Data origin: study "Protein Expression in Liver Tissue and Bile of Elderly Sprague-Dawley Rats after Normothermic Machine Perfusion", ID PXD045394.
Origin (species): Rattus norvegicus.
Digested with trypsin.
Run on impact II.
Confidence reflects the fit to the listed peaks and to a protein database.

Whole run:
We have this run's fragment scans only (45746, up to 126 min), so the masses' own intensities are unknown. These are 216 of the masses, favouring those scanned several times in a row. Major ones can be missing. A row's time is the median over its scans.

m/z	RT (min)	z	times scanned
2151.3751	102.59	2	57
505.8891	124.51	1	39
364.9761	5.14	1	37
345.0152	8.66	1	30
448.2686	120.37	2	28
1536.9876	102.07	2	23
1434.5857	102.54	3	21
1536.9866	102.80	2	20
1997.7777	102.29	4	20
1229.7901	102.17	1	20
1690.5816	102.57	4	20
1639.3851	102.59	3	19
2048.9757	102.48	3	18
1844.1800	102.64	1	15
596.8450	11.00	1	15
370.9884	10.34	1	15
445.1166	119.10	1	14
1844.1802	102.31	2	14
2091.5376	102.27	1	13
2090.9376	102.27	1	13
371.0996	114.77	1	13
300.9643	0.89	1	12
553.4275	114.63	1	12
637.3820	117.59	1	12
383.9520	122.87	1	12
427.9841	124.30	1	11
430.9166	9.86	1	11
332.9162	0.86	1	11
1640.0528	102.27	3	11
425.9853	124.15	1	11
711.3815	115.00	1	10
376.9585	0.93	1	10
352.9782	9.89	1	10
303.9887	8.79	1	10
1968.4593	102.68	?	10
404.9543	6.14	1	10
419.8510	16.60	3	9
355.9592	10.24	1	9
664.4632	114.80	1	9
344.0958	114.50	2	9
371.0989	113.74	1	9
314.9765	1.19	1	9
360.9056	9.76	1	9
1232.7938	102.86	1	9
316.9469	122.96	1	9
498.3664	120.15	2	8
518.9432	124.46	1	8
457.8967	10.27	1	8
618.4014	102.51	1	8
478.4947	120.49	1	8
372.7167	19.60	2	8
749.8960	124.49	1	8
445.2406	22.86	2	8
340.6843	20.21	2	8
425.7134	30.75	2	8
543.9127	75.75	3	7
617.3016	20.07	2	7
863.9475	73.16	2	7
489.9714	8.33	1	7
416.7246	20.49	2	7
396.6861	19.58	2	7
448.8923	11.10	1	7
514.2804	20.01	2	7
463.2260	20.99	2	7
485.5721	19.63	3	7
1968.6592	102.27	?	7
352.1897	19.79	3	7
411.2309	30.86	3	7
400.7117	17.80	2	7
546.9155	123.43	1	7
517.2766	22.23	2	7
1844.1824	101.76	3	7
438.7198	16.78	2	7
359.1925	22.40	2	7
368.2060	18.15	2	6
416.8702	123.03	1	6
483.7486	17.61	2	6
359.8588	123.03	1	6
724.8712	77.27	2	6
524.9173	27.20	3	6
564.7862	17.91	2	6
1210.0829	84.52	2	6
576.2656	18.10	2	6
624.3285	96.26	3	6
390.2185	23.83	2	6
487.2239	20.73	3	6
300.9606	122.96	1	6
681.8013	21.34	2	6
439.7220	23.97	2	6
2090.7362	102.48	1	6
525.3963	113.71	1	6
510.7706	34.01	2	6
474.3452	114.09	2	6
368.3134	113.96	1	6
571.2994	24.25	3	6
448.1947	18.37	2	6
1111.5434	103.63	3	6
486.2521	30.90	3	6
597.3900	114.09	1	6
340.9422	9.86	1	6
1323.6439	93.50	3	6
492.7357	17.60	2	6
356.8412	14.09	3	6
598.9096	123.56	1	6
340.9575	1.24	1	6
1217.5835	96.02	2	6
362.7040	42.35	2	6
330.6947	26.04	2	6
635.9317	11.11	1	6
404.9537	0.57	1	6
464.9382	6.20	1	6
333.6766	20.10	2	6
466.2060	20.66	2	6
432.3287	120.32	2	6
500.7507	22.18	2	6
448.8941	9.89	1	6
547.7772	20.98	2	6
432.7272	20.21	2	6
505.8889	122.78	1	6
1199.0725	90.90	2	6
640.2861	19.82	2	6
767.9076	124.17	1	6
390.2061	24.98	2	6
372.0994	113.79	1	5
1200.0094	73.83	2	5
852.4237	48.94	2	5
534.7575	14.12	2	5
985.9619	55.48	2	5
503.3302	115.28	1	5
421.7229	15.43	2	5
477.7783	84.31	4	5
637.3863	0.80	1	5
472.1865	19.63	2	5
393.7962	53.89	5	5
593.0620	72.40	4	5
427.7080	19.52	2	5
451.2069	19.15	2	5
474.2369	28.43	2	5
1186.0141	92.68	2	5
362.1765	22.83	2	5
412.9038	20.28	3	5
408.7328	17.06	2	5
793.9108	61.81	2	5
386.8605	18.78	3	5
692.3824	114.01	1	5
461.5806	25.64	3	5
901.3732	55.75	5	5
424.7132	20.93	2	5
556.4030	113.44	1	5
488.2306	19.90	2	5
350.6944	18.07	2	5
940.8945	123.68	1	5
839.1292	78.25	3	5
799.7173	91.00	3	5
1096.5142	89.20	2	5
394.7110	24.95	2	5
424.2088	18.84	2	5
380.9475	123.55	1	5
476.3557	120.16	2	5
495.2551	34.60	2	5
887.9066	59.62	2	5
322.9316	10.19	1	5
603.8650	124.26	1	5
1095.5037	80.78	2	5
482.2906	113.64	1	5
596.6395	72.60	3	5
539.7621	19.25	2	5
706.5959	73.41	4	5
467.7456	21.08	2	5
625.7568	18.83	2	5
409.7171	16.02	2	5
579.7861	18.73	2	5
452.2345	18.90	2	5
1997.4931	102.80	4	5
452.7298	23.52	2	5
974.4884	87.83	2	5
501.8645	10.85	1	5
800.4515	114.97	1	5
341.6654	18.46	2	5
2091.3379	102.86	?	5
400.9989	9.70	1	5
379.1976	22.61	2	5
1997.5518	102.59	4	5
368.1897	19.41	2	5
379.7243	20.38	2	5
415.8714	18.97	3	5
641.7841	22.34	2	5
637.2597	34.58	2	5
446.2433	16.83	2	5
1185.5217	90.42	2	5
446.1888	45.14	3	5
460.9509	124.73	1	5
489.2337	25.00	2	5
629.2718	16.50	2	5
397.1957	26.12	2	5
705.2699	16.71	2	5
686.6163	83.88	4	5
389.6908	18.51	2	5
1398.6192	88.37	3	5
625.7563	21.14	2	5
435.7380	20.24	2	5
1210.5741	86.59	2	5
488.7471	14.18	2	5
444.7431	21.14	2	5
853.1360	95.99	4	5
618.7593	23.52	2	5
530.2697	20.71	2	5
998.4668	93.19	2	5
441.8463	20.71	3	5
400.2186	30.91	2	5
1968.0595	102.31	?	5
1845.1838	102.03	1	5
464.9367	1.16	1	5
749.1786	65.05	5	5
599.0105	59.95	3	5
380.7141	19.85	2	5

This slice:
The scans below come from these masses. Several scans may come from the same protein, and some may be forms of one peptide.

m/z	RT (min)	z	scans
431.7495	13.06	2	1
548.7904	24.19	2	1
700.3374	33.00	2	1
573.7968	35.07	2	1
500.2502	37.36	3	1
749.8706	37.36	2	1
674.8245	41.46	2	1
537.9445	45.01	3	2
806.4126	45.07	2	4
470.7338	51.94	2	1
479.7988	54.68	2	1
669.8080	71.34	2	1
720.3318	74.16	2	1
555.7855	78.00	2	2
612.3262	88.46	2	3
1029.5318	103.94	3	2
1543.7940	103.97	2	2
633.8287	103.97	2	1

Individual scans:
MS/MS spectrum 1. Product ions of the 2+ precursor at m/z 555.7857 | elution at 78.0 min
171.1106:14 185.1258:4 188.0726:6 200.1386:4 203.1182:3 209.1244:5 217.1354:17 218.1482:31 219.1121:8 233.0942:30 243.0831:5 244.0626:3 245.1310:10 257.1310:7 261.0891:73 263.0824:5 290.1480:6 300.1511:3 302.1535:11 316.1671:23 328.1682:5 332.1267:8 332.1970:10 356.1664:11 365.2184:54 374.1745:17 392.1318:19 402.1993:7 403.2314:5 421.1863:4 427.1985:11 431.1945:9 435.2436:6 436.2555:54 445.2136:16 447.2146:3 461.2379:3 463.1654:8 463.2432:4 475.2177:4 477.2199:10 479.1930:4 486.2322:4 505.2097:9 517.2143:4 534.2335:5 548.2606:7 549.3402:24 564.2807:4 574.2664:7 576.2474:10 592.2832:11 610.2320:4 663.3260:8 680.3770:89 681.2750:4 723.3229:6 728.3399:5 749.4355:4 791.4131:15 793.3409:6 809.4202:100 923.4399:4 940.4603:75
Annotation: 218.1482 (y2); 365.2184 (y3); 436.2555 (y4); 549.3402 (y5); 680.3770 (y6); 809.4202 (y7); 940.4603 (y8); 171.1106 (b2); 302.1535 (b3); 431.1945 (b4); 200.1386 (y2-H2O); 791.4131 (y7-H2O); 923.4399 (y8-NH3); 728.3399 (b7-H2O); 185.1258 (int IA); 217.1354 (int LM-CO); 219.1121 (int AF); 233.0942 (int ME-CO); 245.1310 (int LM); 261.0891 (int ME); 290.1480 (int AFA); 316.1671 (int MIA); 332.1970 (int IAF); 374.1745 (int LME); 392.1318 (int MEM); 403.2314 (int IAFA); 445.2136 (int EMIA); 505.2097 (int LMEM)
Peptide matches: {"GLMEMIAFAK": 0.99}
From: Glycerol-3-phosphate dehydrogenase [NAD(+)], cytoplasmic (Gpd1, O35077)

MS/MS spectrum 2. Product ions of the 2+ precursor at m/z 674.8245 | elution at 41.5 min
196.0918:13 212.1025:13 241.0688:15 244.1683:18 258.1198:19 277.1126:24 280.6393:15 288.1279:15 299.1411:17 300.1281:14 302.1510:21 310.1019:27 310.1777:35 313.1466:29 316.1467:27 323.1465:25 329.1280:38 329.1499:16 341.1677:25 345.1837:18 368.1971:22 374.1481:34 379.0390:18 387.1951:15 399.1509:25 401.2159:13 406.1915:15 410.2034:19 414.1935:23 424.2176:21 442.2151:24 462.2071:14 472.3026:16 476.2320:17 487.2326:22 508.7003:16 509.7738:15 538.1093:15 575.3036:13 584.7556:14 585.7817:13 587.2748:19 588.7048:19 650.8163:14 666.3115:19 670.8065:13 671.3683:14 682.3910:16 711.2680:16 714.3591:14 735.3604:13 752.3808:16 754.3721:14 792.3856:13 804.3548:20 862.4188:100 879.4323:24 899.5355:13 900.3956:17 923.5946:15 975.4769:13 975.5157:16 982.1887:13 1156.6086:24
Annotation: 476.2320 (y4); 575.3036 (y5); 862.4188 (y8); 975.5157 (y9); 374.1481 (b4); 487.2326 (b5); 387.1951 (y3-H2O); 666.3115 (parent-NH3 2+)
Peptide matches: {"MGANIASEVAEEK": 0.60, "another sequence or form": 0.40}
From: Glycerol-3-phosphate dehydrogenase [NAD(+)], cytoplasmic (Gpd1, O35077), if the peptide is right

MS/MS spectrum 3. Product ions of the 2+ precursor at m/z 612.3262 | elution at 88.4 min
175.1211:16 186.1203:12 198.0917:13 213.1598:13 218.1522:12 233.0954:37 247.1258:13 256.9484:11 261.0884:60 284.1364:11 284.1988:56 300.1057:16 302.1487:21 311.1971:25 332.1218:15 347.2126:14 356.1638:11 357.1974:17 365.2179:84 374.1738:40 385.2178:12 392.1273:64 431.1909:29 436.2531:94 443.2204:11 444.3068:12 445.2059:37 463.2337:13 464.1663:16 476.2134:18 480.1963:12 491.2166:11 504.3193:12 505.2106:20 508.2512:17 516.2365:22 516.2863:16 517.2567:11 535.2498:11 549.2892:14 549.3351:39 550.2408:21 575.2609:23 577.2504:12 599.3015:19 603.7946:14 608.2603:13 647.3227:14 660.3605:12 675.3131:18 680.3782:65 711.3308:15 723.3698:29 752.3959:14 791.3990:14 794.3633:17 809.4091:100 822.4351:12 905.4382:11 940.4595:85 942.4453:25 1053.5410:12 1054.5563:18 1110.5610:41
Relative to scan 1, this peptide measures about 113.08 Da heavier. The peaks in common include scan 1's y2, y3, y4, y5, y6, y7 and y8. Shifted by that mass: scan 1's b2 to 284.1988 (b3 here).
Annotation: 218.1522 (y2); 365.2179 (y3); 436.2531 (y4); 549.3351 (y5); 680.3782 (y6); 809.4091 (y7); 940.4595 (y8); 1053.5410 (y9); 1110.5610 (y10); 284.1988 (b3); 675.3131 (b6); 791.3990 (y7-H2O); 647.3227 (a6); 356.1638 (int LME-H2O); 374.1738 (int LME); 392.1273 (int MEM); 431.1909 (int GLME); 445.2059 (int EMIA); 463.2337 (int MIAF); 505.2106 (int LMEM)
Peptide matches: {"LGLMEMIAFAK": 0.99}
From: Glycerol-3-phosphate dehydrogenase [NAD(+)], cytoplasmic (Gpd1, O35077)

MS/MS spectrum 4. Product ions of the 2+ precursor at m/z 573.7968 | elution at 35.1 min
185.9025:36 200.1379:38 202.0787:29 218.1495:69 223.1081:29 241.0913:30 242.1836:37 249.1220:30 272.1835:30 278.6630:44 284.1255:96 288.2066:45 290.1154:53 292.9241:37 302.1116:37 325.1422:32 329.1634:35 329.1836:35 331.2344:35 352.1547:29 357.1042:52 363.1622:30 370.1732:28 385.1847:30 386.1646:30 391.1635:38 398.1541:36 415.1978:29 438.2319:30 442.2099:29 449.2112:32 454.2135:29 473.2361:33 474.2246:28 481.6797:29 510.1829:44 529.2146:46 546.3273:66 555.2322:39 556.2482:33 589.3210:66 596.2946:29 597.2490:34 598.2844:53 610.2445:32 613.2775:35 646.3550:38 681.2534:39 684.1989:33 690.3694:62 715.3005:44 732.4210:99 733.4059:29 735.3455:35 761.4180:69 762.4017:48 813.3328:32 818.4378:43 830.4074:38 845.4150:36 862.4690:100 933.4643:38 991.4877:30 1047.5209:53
Annotation: 218.1495 (y2); 331.2344 (y3); 546.3273 (y6); 1047.5209 (y11); 415.1978 (b5); 200.1379 (y2-H2O)
Peptide matches: {"VGSGNWGSAIAK": 0.75, "another sequence or form": 0.25}
From: Glycerol-3-phosphate dehydrogenase [NAD(+)], cytoplasmic (Gpd1, O35077), if the peptide is right

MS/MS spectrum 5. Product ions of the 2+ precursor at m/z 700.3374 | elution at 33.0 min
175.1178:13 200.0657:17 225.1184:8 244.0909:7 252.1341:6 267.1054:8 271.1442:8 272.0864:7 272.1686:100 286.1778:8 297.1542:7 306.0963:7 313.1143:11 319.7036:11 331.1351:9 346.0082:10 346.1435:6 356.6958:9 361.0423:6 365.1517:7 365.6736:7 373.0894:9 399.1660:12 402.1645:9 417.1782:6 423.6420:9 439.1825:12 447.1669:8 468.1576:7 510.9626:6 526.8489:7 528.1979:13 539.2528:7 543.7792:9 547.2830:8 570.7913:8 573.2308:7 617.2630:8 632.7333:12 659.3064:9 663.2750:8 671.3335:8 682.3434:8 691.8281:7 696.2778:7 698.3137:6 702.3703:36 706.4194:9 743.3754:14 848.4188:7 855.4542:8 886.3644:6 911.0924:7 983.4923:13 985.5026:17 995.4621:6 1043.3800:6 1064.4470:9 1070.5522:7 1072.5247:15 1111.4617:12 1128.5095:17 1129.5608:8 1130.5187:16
Annotation: 175.1178 (y1); 272.1686 (y2); 671.3335 (y5); 855.4542 (y7); 983.4923 (y8); 1070.5522 (y9); 417.1782 (b5); 1128.5095 (b11); 313.1143 (b4-NH3); 399.1660 (b5-H2O); 528.1979 (b6-NH3); 848.4188 (b9-H2O); 995.4621 (b10-H2O); 1111.4617 (b11-NH3); 691.8281 (parent-NH3 2+)
Peptide matches: {"GSNASQLAHFDPR": 0.99}
From: Glycerol-3-phosphate dehydrogenase [NAD(+)], cytoplasmic (Gpd1, O35077)

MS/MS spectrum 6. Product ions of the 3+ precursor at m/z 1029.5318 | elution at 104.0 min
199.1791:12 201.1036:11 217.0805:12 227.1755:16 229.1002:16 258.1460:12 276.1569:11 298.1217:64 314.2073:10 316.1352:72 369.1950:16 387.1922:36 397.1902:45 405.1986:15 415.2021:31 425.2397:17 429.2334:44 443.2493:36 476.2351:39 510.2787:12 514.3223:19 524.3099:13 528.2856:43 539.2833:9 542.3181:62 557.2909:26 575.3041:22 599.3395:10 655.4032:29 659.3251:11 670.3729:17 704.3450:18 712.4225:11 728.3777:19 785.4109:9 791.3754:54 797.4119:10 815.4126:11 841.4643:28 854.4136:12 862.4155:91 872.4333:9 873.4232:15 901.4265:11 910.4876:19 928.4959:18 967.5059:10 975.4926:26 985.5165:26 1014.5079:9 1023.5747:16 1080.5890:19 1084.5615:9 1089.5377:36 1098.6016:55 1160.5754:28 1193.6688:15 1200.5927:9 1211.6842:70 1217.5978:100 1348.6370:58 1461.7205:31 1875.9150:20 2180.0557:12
Annotation: 276.1569 (y2); 405.1986 (y3); 476.2351 (y4); 575.3041 (y5); 704.3450 (y6); 791.3754 (y7); 862.4155 (y8); 975.4926 (y9); 1089.5377 (y10); 1160.5754 (y11); 1217.5978 (y12); 1348.6370 (y13); 1461.7205 (y14); 1875.9150 (y18); 227.1755 (b2); 314.2073 (b3); 443.2493 (b4); 542.3181 (b5); 655.4032 (b6); 712.4225 (b7); 841.4643 (b8); 928.4959 (b9); 1098.6016 (b11); 1211.6842 (b12); 258.1460 (y2-H2O); 557.2909 (y5-H2O); 815.4126 (y16-H2O 2+); 1014.5079 (y20-H2O 2+); 425.2397 (b4-H2O); 524.3099 (b5-H2O); 910.4876 (b9-H2O); 1023.5747 (b10-H2O); 1080.5890 (b11-H2O); 1193.6688 (b12-H2O); 199.1791 (a2); 514.3223 (a5); 201.1036 (int PM-CO); 217.0805 (int SE); 229.1002 (int PM); 415.2021 (int PMSV); 429.2334 (int ISEV); 528.2856 (int PMSVL); 659.3251 (int PMSVLM)
Peptide matches: {"LISEVIGESLGIPMSVLMGANIASEVAEEK": 0.99}
From: Glycerol-3-phosphate dehydrogenase [NAD(+)], cytoplasmic (Gpd1, O35077)

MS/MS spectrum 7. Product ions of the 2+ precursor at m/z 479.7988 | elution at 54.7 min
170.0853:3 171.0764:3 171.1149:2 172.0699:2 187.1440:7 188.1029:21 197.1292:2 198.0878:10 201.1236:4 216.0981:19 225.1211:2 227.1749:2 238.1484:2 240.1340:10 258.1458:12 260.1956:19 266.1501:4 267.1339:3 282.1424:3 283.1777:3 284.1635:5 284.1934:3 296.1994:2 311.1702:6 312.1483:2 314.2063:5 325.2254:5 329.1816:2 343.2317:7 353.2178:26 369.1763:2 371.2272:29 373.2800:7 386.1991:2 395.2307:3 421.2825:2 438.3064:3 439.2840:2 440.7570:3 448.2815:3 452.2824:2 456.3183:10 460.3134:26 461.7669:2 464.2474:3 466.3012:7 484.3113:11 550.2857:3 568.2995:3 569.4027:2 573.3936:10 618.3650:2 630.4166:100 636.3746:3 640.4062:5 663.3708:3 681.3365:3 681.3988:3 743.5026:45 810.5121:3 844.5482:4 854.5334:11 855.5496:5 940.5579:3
Annotation: 260.1956 (y2); 373.2800 (y3); 460.3134 (y4); 573.3936 (y5); 630.4166 (y6); 743.5026 (y7); 844.5482 (y8); 216.0981 (b2); 329.1816 (b3); 386.1991 (b4); 198.0878 (b2-H2O); 311.1702 (b3-H2O); 369.1763 (b4-NH3); 568.2995 (b6-H2O); 681.3988 (b7-H2O); 188.1029 (a2); 201.1236 (int IS); 227.1749 (int LI); 240.1340 (int GIS-H2O); 258.1458 (int GIS); 314.2063 (int ISL); 371.2272 (int IGIS)
Peptide matches: {"NTIGISLIK": 0.99}
From: Glycerol-3-phosphate dehydrogenase [NAD(+)], cytoplasmic (Gpd1, O35077)

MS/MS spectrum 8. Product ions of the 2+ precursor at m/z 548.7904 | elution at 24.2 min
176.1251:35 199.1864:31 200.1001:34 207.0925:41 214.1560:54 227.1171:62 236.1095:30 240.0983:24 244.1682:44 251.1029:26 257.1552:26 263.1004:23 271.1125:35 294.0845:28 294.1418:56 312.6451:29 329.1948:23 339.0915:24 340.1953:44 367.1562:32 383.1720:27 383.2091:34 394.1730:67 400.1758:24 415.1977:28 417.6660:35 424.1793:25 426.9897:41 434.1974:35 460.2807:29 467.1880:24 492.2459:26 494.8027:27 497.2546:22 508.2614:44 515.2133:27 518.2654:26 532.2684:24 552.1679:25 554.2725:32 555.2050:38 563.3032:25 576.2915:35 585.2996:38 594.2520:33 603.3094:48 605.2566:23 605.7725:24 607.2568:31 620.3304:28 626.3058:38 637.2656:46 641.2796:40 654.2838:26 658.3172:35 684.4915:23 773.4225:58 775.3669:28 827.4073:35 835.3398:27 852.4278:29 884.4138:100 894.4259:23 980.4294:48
Annotation: 227.1171 (y2); 340.1953 (y3); 827.4073 (y8); 884.4138 (y9); 492.2459 (y10 2+); 434.1974 (y9-NH3 2+)
Peptide matches: {"IVGSNASQLAH": 0.65, "another sequence or form": 0.35}
From: Glycerol-3-phosphate dehydrogenase [NAD(+)], cytoplasmic (Gpd1, O35077), if the peptide is right

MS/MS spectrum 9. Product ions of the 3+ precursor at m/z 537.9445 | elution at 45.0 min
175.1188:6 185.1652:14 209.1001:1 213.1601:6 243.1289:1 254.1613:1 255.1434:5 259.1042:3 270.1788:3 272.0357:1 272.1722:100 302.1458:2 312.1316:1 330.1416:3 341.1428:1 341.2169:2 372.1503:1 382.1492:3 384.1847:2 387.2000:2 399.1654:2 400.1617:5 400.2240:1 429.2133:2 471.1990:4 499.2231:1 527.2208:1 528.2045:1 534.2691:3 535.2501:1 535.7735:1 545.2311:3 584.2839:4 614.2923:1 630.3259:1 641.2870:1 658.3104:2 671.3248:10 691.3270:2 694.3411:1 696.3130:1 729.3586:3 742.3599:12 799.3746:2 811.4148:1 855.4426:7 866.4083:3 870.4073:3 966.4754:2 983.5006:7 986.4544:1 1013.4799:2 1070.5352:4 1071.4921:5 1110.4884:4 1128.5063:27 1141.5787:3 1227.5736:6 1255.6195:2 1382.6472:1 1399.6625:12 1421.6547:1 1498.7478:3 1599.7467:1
Against scan 5, this peptide measures about 212.15 Da heavier. Shared peaks include that scan's y1, y2, y5, y7, y8 and y9.
Annotation: 175.1188 (y1); 272.1722 (y2); 387.2000 (y3); 534.2691 (y4); 671.3248 (y5); 742.3599 (y6); 855.4426 (y7); 983.5006 (y8); 1070.5352 (y9); 535.7735 (y9 2+); 1141.5787 (y10); 1255.6195 (y11); 1399.6625 (y13); 1498.7478 (y14); 213.1601 (b2); 270.1788 (b3); 254.1613 (y2-H2O); 255.1434 (y2-NH3); 966.4754 (y8-NH3); 1382.6472 (y13-NH3); 691.3270 (y13-H2O 2+); 185.1652 (a2); 259.1042 (int GSN); 330.1416 (int GSNA); 400.1617 (int HFD); 471.1990 (int AHFD)
Peptide matches: {"IVGSNASQLAHFDPR": 0.99}
From: Glycerol-3-phosphate dehydrogenase [NAD(+)], cytoplasmic (Gpd1, O35077)

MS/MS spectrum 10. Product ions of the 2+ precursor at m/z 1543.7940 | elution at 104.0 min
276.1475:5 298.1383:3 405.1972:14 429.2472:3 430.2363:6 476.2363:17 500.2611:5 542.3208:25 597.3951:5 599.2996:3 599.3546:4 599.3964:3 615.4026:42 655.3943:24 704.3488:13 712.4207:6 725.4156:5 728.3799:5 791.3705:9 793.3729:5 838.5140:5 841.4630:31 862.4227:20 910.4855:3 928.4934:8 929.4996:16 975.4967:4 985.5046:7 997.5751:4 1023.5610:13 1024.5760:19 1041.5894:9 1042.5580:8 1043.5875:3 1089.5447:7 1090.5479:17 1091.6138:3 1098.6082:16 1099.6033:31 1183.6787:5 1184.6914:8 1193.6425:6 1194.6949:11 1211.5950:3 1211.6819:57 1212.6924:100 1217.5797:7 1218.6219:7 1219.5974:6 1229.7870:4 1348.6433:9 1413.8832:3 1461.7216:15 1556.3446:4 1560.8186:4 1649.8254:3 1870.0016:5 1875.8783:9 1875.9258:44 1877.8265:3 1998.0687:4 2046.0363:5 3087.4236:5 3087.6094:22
The same neutral mass as scan 6, in a different charge state and at about the same time. Recurring here: scan 6's y7, y8, y9, y10, y12, y13, y14 and y18.
Annotation: 405.1972 (y3); 476.2363 (y4); 704.3488 (y6); 791.3705 (y7); 862.4227 (y8); 975.4967 (y9); 1089.5447 (y10); 1217.5797 (y12); 1348.6433 (y13); 1461.7216 (y14); 1560.8186 (y15); 1875.9258 (y18); 2046.0363 (y20); 542.3208 (b5); 655.3943 (b6); 712.4207 (b7); 841.4630 (b8); 928.4934 (b9); 1041.5894 (b10); 1098.6082 (b11); 1211.6819 (b12); 1870.0016 (b18); 1998.0687 (b20); 910.4855 (b9-H2O); 1023.5610 (b10-H2O)
Peptide matches: {"LISEVIGESLGIPMSVLMGANIASEVAEEK": 0.99}
From: Glycerol-3-phosphate dehydrogenase [NAD(+)], cytoplasmic (Gpd1, O35077)

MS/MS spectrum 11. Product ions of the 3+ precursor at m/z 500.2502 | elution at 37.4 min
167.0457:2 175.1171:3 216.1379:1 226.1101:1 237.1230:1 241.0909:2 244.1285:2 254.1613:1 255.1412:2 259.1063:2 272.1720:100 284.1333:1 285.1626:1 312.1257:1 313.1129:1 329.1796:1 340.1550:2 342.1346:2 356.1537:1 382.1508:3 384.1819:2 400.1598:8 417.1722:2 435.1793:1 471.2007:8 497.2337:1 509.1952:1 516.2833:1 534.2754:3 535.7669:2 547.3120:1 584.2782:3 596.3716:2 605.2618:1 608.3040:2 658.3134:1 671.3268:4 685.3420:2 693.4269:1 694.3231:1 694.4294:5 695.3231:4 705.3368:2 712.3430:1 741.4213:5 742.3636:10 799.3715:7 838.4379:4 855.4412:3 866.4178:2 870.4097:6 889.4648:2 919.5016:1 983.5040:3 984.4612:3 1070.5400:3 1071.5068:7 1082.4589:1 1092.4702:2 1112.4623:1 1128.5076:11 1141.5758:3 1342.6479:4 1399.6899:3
Compared with scan 5, the neutral mass is about 99.07 Da heavier. The peaks in common include that scan's y1, y2, y5, y7, y8 and y9.
Annotation: 175.1171 (y1); 272.1720 (y2); 534.2754 (y4); 671.3268 (y5); 742.3636 (y6); 855.4412 (y7); 983.5040 (y8); 1070.5400 (y9); 535.7669 (y9 2+); 1141.5758 (y10); 1342.6479 (y12); 1399.6899 (y13); 244.1285 (b3); 254.1613 (y2-H2O); 255.1412 (y2-NH3); 216.1379 (a3); 241.0909 (int GSN-H2O); 259.1063 (int GSN); 329.1796 (int SQL); 400.1598 (int HFD); 471.2007 (int AHFD)
Peptide matches: {"VGSNASQLAHFDPR": 0.99}
From: Glycerol-3-phosphate dehydrogenase [NAD(+)], cytoplasmic (Gpd1, O35077)

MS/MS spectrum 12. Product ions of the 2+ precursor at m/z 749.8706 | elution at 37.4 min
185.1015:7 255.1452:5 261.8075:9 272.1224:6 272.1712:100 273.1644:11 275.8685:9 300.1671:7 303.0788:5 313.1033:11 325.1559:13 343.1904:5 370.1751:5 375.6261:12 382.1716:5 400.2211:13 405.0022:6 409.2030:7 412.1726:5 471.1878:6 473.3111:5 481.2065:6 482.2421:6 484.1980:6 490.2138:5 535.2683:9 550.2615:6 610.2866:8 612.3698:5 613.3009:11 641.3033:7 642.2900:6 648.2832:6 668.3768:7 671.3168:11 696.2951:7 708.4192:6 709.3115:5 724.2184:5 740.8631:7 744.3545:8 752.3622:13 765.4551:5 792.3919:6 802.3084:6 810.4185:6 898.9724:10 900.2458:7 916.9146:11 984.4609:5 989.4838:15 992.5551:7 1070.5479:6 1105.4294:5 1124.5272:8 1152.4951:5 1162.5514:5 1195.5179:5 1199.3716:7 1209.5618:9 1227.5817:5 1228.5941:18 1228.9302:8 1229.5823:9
Annotation: 272.1712 (y2); 671.3168 (y5); 1070.5479 (y9); 1227.5817 (b12); 255.1452 (y2-NH3); 370.1751 (y3-NH3); 1124.5272 (y10-NH3); 810.4185 (b9-H2O); 1209.5618 (b12-H2O); 740.8631 (parent-H2O 2+); 400.2211 (int ASQL)
Peptide matches: {"VGSNASQLAHFDPR": 0.45, "another sequence or form": 0.55}
From: Glycerol-3-phosphate dehydrogenase [NAD(+)], cytoplasmic (Gpd1, O35077), if the peptide is right

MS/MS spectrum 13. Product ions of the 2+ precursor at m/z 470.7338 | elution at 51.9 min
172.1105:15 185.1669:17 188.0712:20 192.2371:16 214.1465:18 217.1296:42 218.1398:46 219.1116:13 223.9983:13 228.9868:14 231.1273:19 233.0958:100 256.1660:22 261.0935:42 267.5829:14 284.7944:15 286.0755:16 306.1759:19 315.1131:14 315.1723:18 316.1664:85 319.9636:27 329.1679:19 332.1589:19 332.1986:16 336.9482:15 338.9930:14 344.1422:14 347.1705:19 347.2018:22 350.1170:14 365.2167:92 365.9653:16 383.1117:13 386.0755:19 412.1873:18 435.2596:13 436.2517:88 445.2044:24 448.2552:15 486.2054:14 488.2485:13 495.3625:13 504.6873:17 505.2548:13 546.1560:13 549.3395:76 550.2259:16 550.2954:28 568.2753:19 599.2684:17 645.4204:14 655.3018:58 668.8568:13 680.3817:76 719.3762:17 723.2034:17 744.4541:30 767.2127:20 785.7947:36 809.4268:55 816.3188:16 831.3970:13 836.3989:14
Relative to scan 1, this peptide measures about 170.10 Da lighter. Recurring here: that scan's y3, y4, y5, y6 and y7. Shifted by that mass: scan 1's b4 to 261.0935 (b2 here).
Annotation: 365.2167 (y3); 436.2517 (y4); 549.3395 (y5); 680.3817 (y6); 809.4268 (y7); 261.0935 (b2); 233.0958 (a2); 332.1986 (int IAF)
Peptide matches: {"MEMIAFAK": 0.99}
From: Glycerol-3-phosphate dehydrogenase [NAD(+)], cytoplasmic (Gpd1, O35077)

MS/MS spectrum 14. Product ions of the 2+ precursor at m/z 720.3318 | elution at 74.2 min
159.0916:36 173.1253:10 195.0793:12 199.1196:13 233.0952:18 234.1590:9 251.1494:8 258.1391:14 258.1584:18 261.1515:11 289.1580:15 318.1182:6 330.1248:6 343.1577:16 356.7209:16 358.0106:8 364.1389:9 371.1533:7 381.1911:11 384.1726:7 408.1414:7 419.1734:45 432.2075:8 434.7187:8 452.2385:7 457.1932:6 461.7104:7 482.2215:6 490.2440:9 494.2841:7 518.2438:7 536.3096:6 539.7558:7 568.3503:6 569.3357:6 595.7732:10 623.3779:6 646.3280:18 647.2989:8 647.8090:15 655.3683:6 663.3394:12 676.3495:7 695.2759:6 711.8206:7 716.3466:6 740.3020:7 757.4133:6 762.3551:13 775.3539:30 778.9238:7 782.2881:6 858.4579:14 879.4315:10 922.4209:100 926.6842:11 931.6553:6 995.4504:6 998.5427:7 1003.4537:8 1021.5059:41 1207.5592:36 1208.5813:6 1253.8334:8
Annotation: 289.1580 (y3); 646.3280 (y6); 775.3539 (y7); 922.4209 (y8); 461.7104 (y8 2+); 1021.5059 (y9); 1207.5592 (y10); 233.0952 (b2); 419.1734 (b3); 518.2438 (b4); 595.7732 (y10-NH3 2+); 647.2989 (b5-H2O); 490.2440 (a4); 711.8206 (parent-NH3 2+); 343.1577 (int DIGG); 159.0916 (imm. W)
Peptide matches: {"TMWVFEEDIGGR": 0.99}
From: Glycerol-3-phosphate dehydrogenase [NAD(+)], cytoplasmic (Gpd1, O35077)

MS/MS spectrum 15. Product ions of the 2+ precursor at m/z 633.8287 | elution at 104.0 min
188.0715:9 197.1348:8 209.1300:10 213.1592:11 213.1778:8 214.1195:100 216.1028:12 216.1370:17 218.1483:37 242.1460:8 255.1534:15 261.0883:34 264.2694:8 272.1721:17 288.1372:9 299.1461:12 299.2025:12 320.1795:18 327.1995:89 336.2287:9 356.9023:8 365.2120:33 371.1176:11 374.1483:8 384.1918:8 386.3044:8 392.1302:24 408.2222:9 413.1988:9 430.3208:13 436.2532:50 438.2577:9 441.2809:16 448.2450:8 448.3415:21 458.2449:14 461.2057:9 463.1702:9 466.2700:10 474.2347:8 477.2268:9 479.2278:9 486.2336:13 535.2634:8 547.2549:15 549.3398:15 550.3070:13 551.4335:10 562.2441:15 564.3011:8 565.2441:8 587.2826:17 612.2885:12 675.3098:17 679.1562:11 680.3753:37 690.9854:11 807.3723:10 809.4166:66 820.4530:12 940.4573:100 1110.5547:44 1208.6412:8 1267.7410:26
Against scan 3, this peptide measures about 43.01 Da heavier. Shared peaks include that scan's y2, y3, y4, y5, y6, y7, y8 and y10. Shifted by that mass: scan 3's b3 to 327.1995.
Annotation: 218.1483 (y2); 365.2120 (y3); 436.2532 (y4); 549.3398 (y5); 680.3753 (y6); 809.4166 (y7); 940.4573 (y8); 1110.5547 (y10); 214.1195 (b2); 327.1995 (b3); 458.2449 (b4); 587.2826 (b5); 299.2025 (a3); 261.0883 (int ME); 392.1302 (int MEM)
Peptide matches: {"(+43.01)-LGLMEMIAFAK": 0.90}
From: Glycerol-3-phosphate dehydrogenase [NAD(+)], cytoplasmic (Gpd1, O35077)

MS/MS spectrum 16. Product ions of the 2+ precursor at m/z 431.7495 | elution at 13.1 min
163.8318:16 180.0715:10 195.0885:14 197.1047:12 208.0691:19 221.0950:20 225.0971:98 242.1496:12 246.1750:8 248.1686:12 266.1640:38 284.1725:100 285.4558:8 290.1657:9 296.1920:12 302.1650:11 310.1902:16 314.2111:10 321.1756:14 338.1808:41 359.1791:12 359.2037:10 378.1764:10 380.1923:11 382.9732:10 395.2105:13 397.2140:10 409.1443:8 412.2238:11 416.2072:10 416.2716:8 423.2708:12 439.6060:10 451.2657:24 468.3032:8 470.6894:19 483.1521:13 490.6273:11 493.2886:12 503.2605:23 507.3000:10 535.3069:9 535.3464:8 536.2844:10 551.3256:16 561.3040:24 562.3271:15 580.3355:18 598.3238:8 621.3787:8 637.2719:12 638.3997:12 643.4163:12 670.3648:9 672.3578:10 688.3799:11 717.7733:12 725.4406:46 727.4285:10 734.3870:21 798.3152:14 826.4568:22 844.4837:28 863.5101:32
Annotation: 284.1725 (y2); 412.2238 (y3); 638.3997 (y5); 725.4406 (y6); 225.0971 (b2); 338.1808 (b3); 451.2657 (b4); 290.1657 (b5 2+); 395.2105 (y3-NH3); 507.3000 (y4-H2O); 621.3787 (y5-NH3); 561.3040 (b5-H2O); 197.1047 (a2); 310.1902 (a3); 423.2708 (a4)
Peptide matches: {"HSILQHK": 0.95}
From: Glycerol-3-phosphate dehydrogenase [NAD(+)], cytoplasmic (Gpd1, O35077)

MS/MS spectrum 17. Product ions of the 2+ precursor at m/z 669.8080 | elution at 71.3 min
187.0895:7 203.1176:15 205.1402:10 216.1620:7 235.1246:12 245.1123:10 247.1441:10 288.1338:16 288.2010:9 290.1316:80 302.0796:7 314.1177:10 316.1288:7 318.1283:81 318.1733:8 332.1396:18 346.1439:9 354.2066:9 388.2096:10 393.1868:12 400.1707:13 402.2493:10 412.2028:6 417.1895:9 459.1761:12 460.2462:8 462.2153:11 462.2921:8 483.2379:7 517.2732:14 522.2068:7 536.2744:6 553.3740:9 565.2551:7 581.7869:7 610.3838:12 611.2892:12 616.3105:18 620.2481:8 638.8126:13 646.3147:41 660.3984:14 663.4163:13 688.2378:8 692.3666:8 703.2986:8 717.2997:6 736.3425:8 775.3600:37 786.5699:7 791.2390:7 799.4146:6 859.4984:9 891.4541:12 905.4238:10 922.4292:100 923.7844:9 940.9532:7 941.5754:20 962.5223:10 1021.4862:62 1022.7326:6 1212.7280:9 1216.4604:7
Compared with scan 14, this peptide measures about 101.05 Da lighter. Recurring here: scan 14's y6, y7, y8 and y9. Moved by the same mass: that scan's b3 to 318.1283 (b2 here), b4 to 417.1895 (b3 here).
Annotation: 402.2493 (y4); 517.2732 (y5); 646.3147 (y6); 775.3600 (y7); 922.4292 (y8); 1021.4862 (y9); 318.1283 (b2); 417.1895 (b3); 290.1316 (a2); 247.1441 (int VF)
Peptide matches: {"MWVFEEDIGGR": 0.99}
From: Glycerol-3-phosphate dehydrogenase [NAD(+)], cytoplasmic (Gpd1, O35077)

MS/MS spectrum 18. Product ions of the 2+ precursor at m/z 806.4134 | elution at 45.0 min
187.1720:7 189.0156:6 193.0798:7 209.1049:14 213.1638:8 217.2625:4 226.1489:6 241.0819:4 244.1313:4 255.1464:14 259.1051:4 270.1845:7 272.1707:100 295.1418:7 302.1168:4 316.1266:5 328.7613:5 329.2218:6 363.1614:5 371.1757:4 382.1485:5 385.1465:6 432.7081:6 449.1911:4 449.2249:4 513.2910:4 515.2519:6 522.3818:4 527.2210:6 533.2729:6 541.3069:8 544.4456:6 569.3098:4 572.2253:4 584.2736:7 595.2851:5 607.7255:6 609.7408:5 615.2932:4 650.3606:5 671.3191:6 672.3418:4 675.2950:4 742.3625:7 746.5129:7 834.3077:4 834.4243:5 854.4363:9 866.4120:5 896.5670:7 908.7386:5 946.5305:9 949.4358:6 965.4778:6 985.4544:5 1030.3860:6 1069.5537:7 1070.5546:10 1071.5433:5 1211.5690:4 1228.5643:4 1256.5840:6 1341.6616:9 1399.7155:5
The same neutral mass as scan 9, at another charge and at about the same time. The peaks in common include scan 9's b2, b3, y2, y5, y6 and y9.
Annotation: 272.1707 (y2); 671.3191 (y5); 742.3625 (y6); 1070.5546 (y9); 213.1638 (b2); 270.1845 (b3); 255.1464 (y2-NH3); 965.4778 (y8-H2O); 244.1313 (int VGS); 259.1051 (int GSN)
Peptide matches: {"IVGSNASQLAHFDPR": 0.90}
From: Glycerol-3-phosphate dehydrogenase [NAD(+)], cytoplasmic (Gpd1, O35077)

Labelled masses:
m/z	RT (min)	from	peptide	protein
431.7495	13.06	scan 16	HSILQHK	Gpd1
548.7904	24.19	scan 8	IVGSNASQLAH (uncertain)	Gpd1, if the peptide is right
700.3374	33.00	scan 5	GSNASQLAHFDPR	Gpd1
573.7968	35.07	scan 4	VGSGNWGSAIAK (uncertain)	Gpd1, if the peptide is right
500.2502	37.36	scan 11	VGSNASQLAHFDPR	Gpd1
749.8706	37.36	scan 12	VGSNASQLAHFDPR (only a guess)	Gpd1, if the peptide is right
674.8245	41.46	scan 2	MGANIASEVAEEK (uncertain)	Gpd1, if the peptide is right
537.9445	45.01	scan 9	IVGSNASQLAHFDPR	Gpd1
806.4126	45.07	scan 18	IVGSNASQLAHFDPR	Gpd1
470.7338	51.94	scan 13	MEMIAFAK	Gpd1
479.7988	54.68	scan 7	NTIGISLIK	Gpd1
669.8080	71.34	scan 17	MWVFEEDIGGR	Gpd1
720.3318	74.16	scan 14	TMWVFEEDIGGR	Gpd1
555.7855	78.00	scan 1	GLMEMIAFAK	Gpd1
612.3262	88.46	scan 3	LGLMEMIAFAK	Gpd1
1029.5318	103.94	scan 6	LISEVIGESLGIPMSVLMGANIASEVAEEK	Gpd1
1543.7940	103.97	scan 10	LISEVIGESLGIPMSVLMGANIASEVAEEK	Gpd1
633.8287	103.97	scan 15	(+43.01)-LGLMEMIAFAK	Gpd1

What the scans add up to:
- Scans 1, 3, 5, 6, 7, 9, 10, 11, 13, 14, 15, 16, 17 and 18: 11 peptides of Glycerol-3-phosphate dehydrogenase [NAD(+)], cytoplasmic (Gpd1, O35077). These scans cover residues 21-35, 37-48, 112-120, 131-160, 230-240 and 307-313 of its 349 residues. Scans 2, 4, 8 and 12 may belong here too.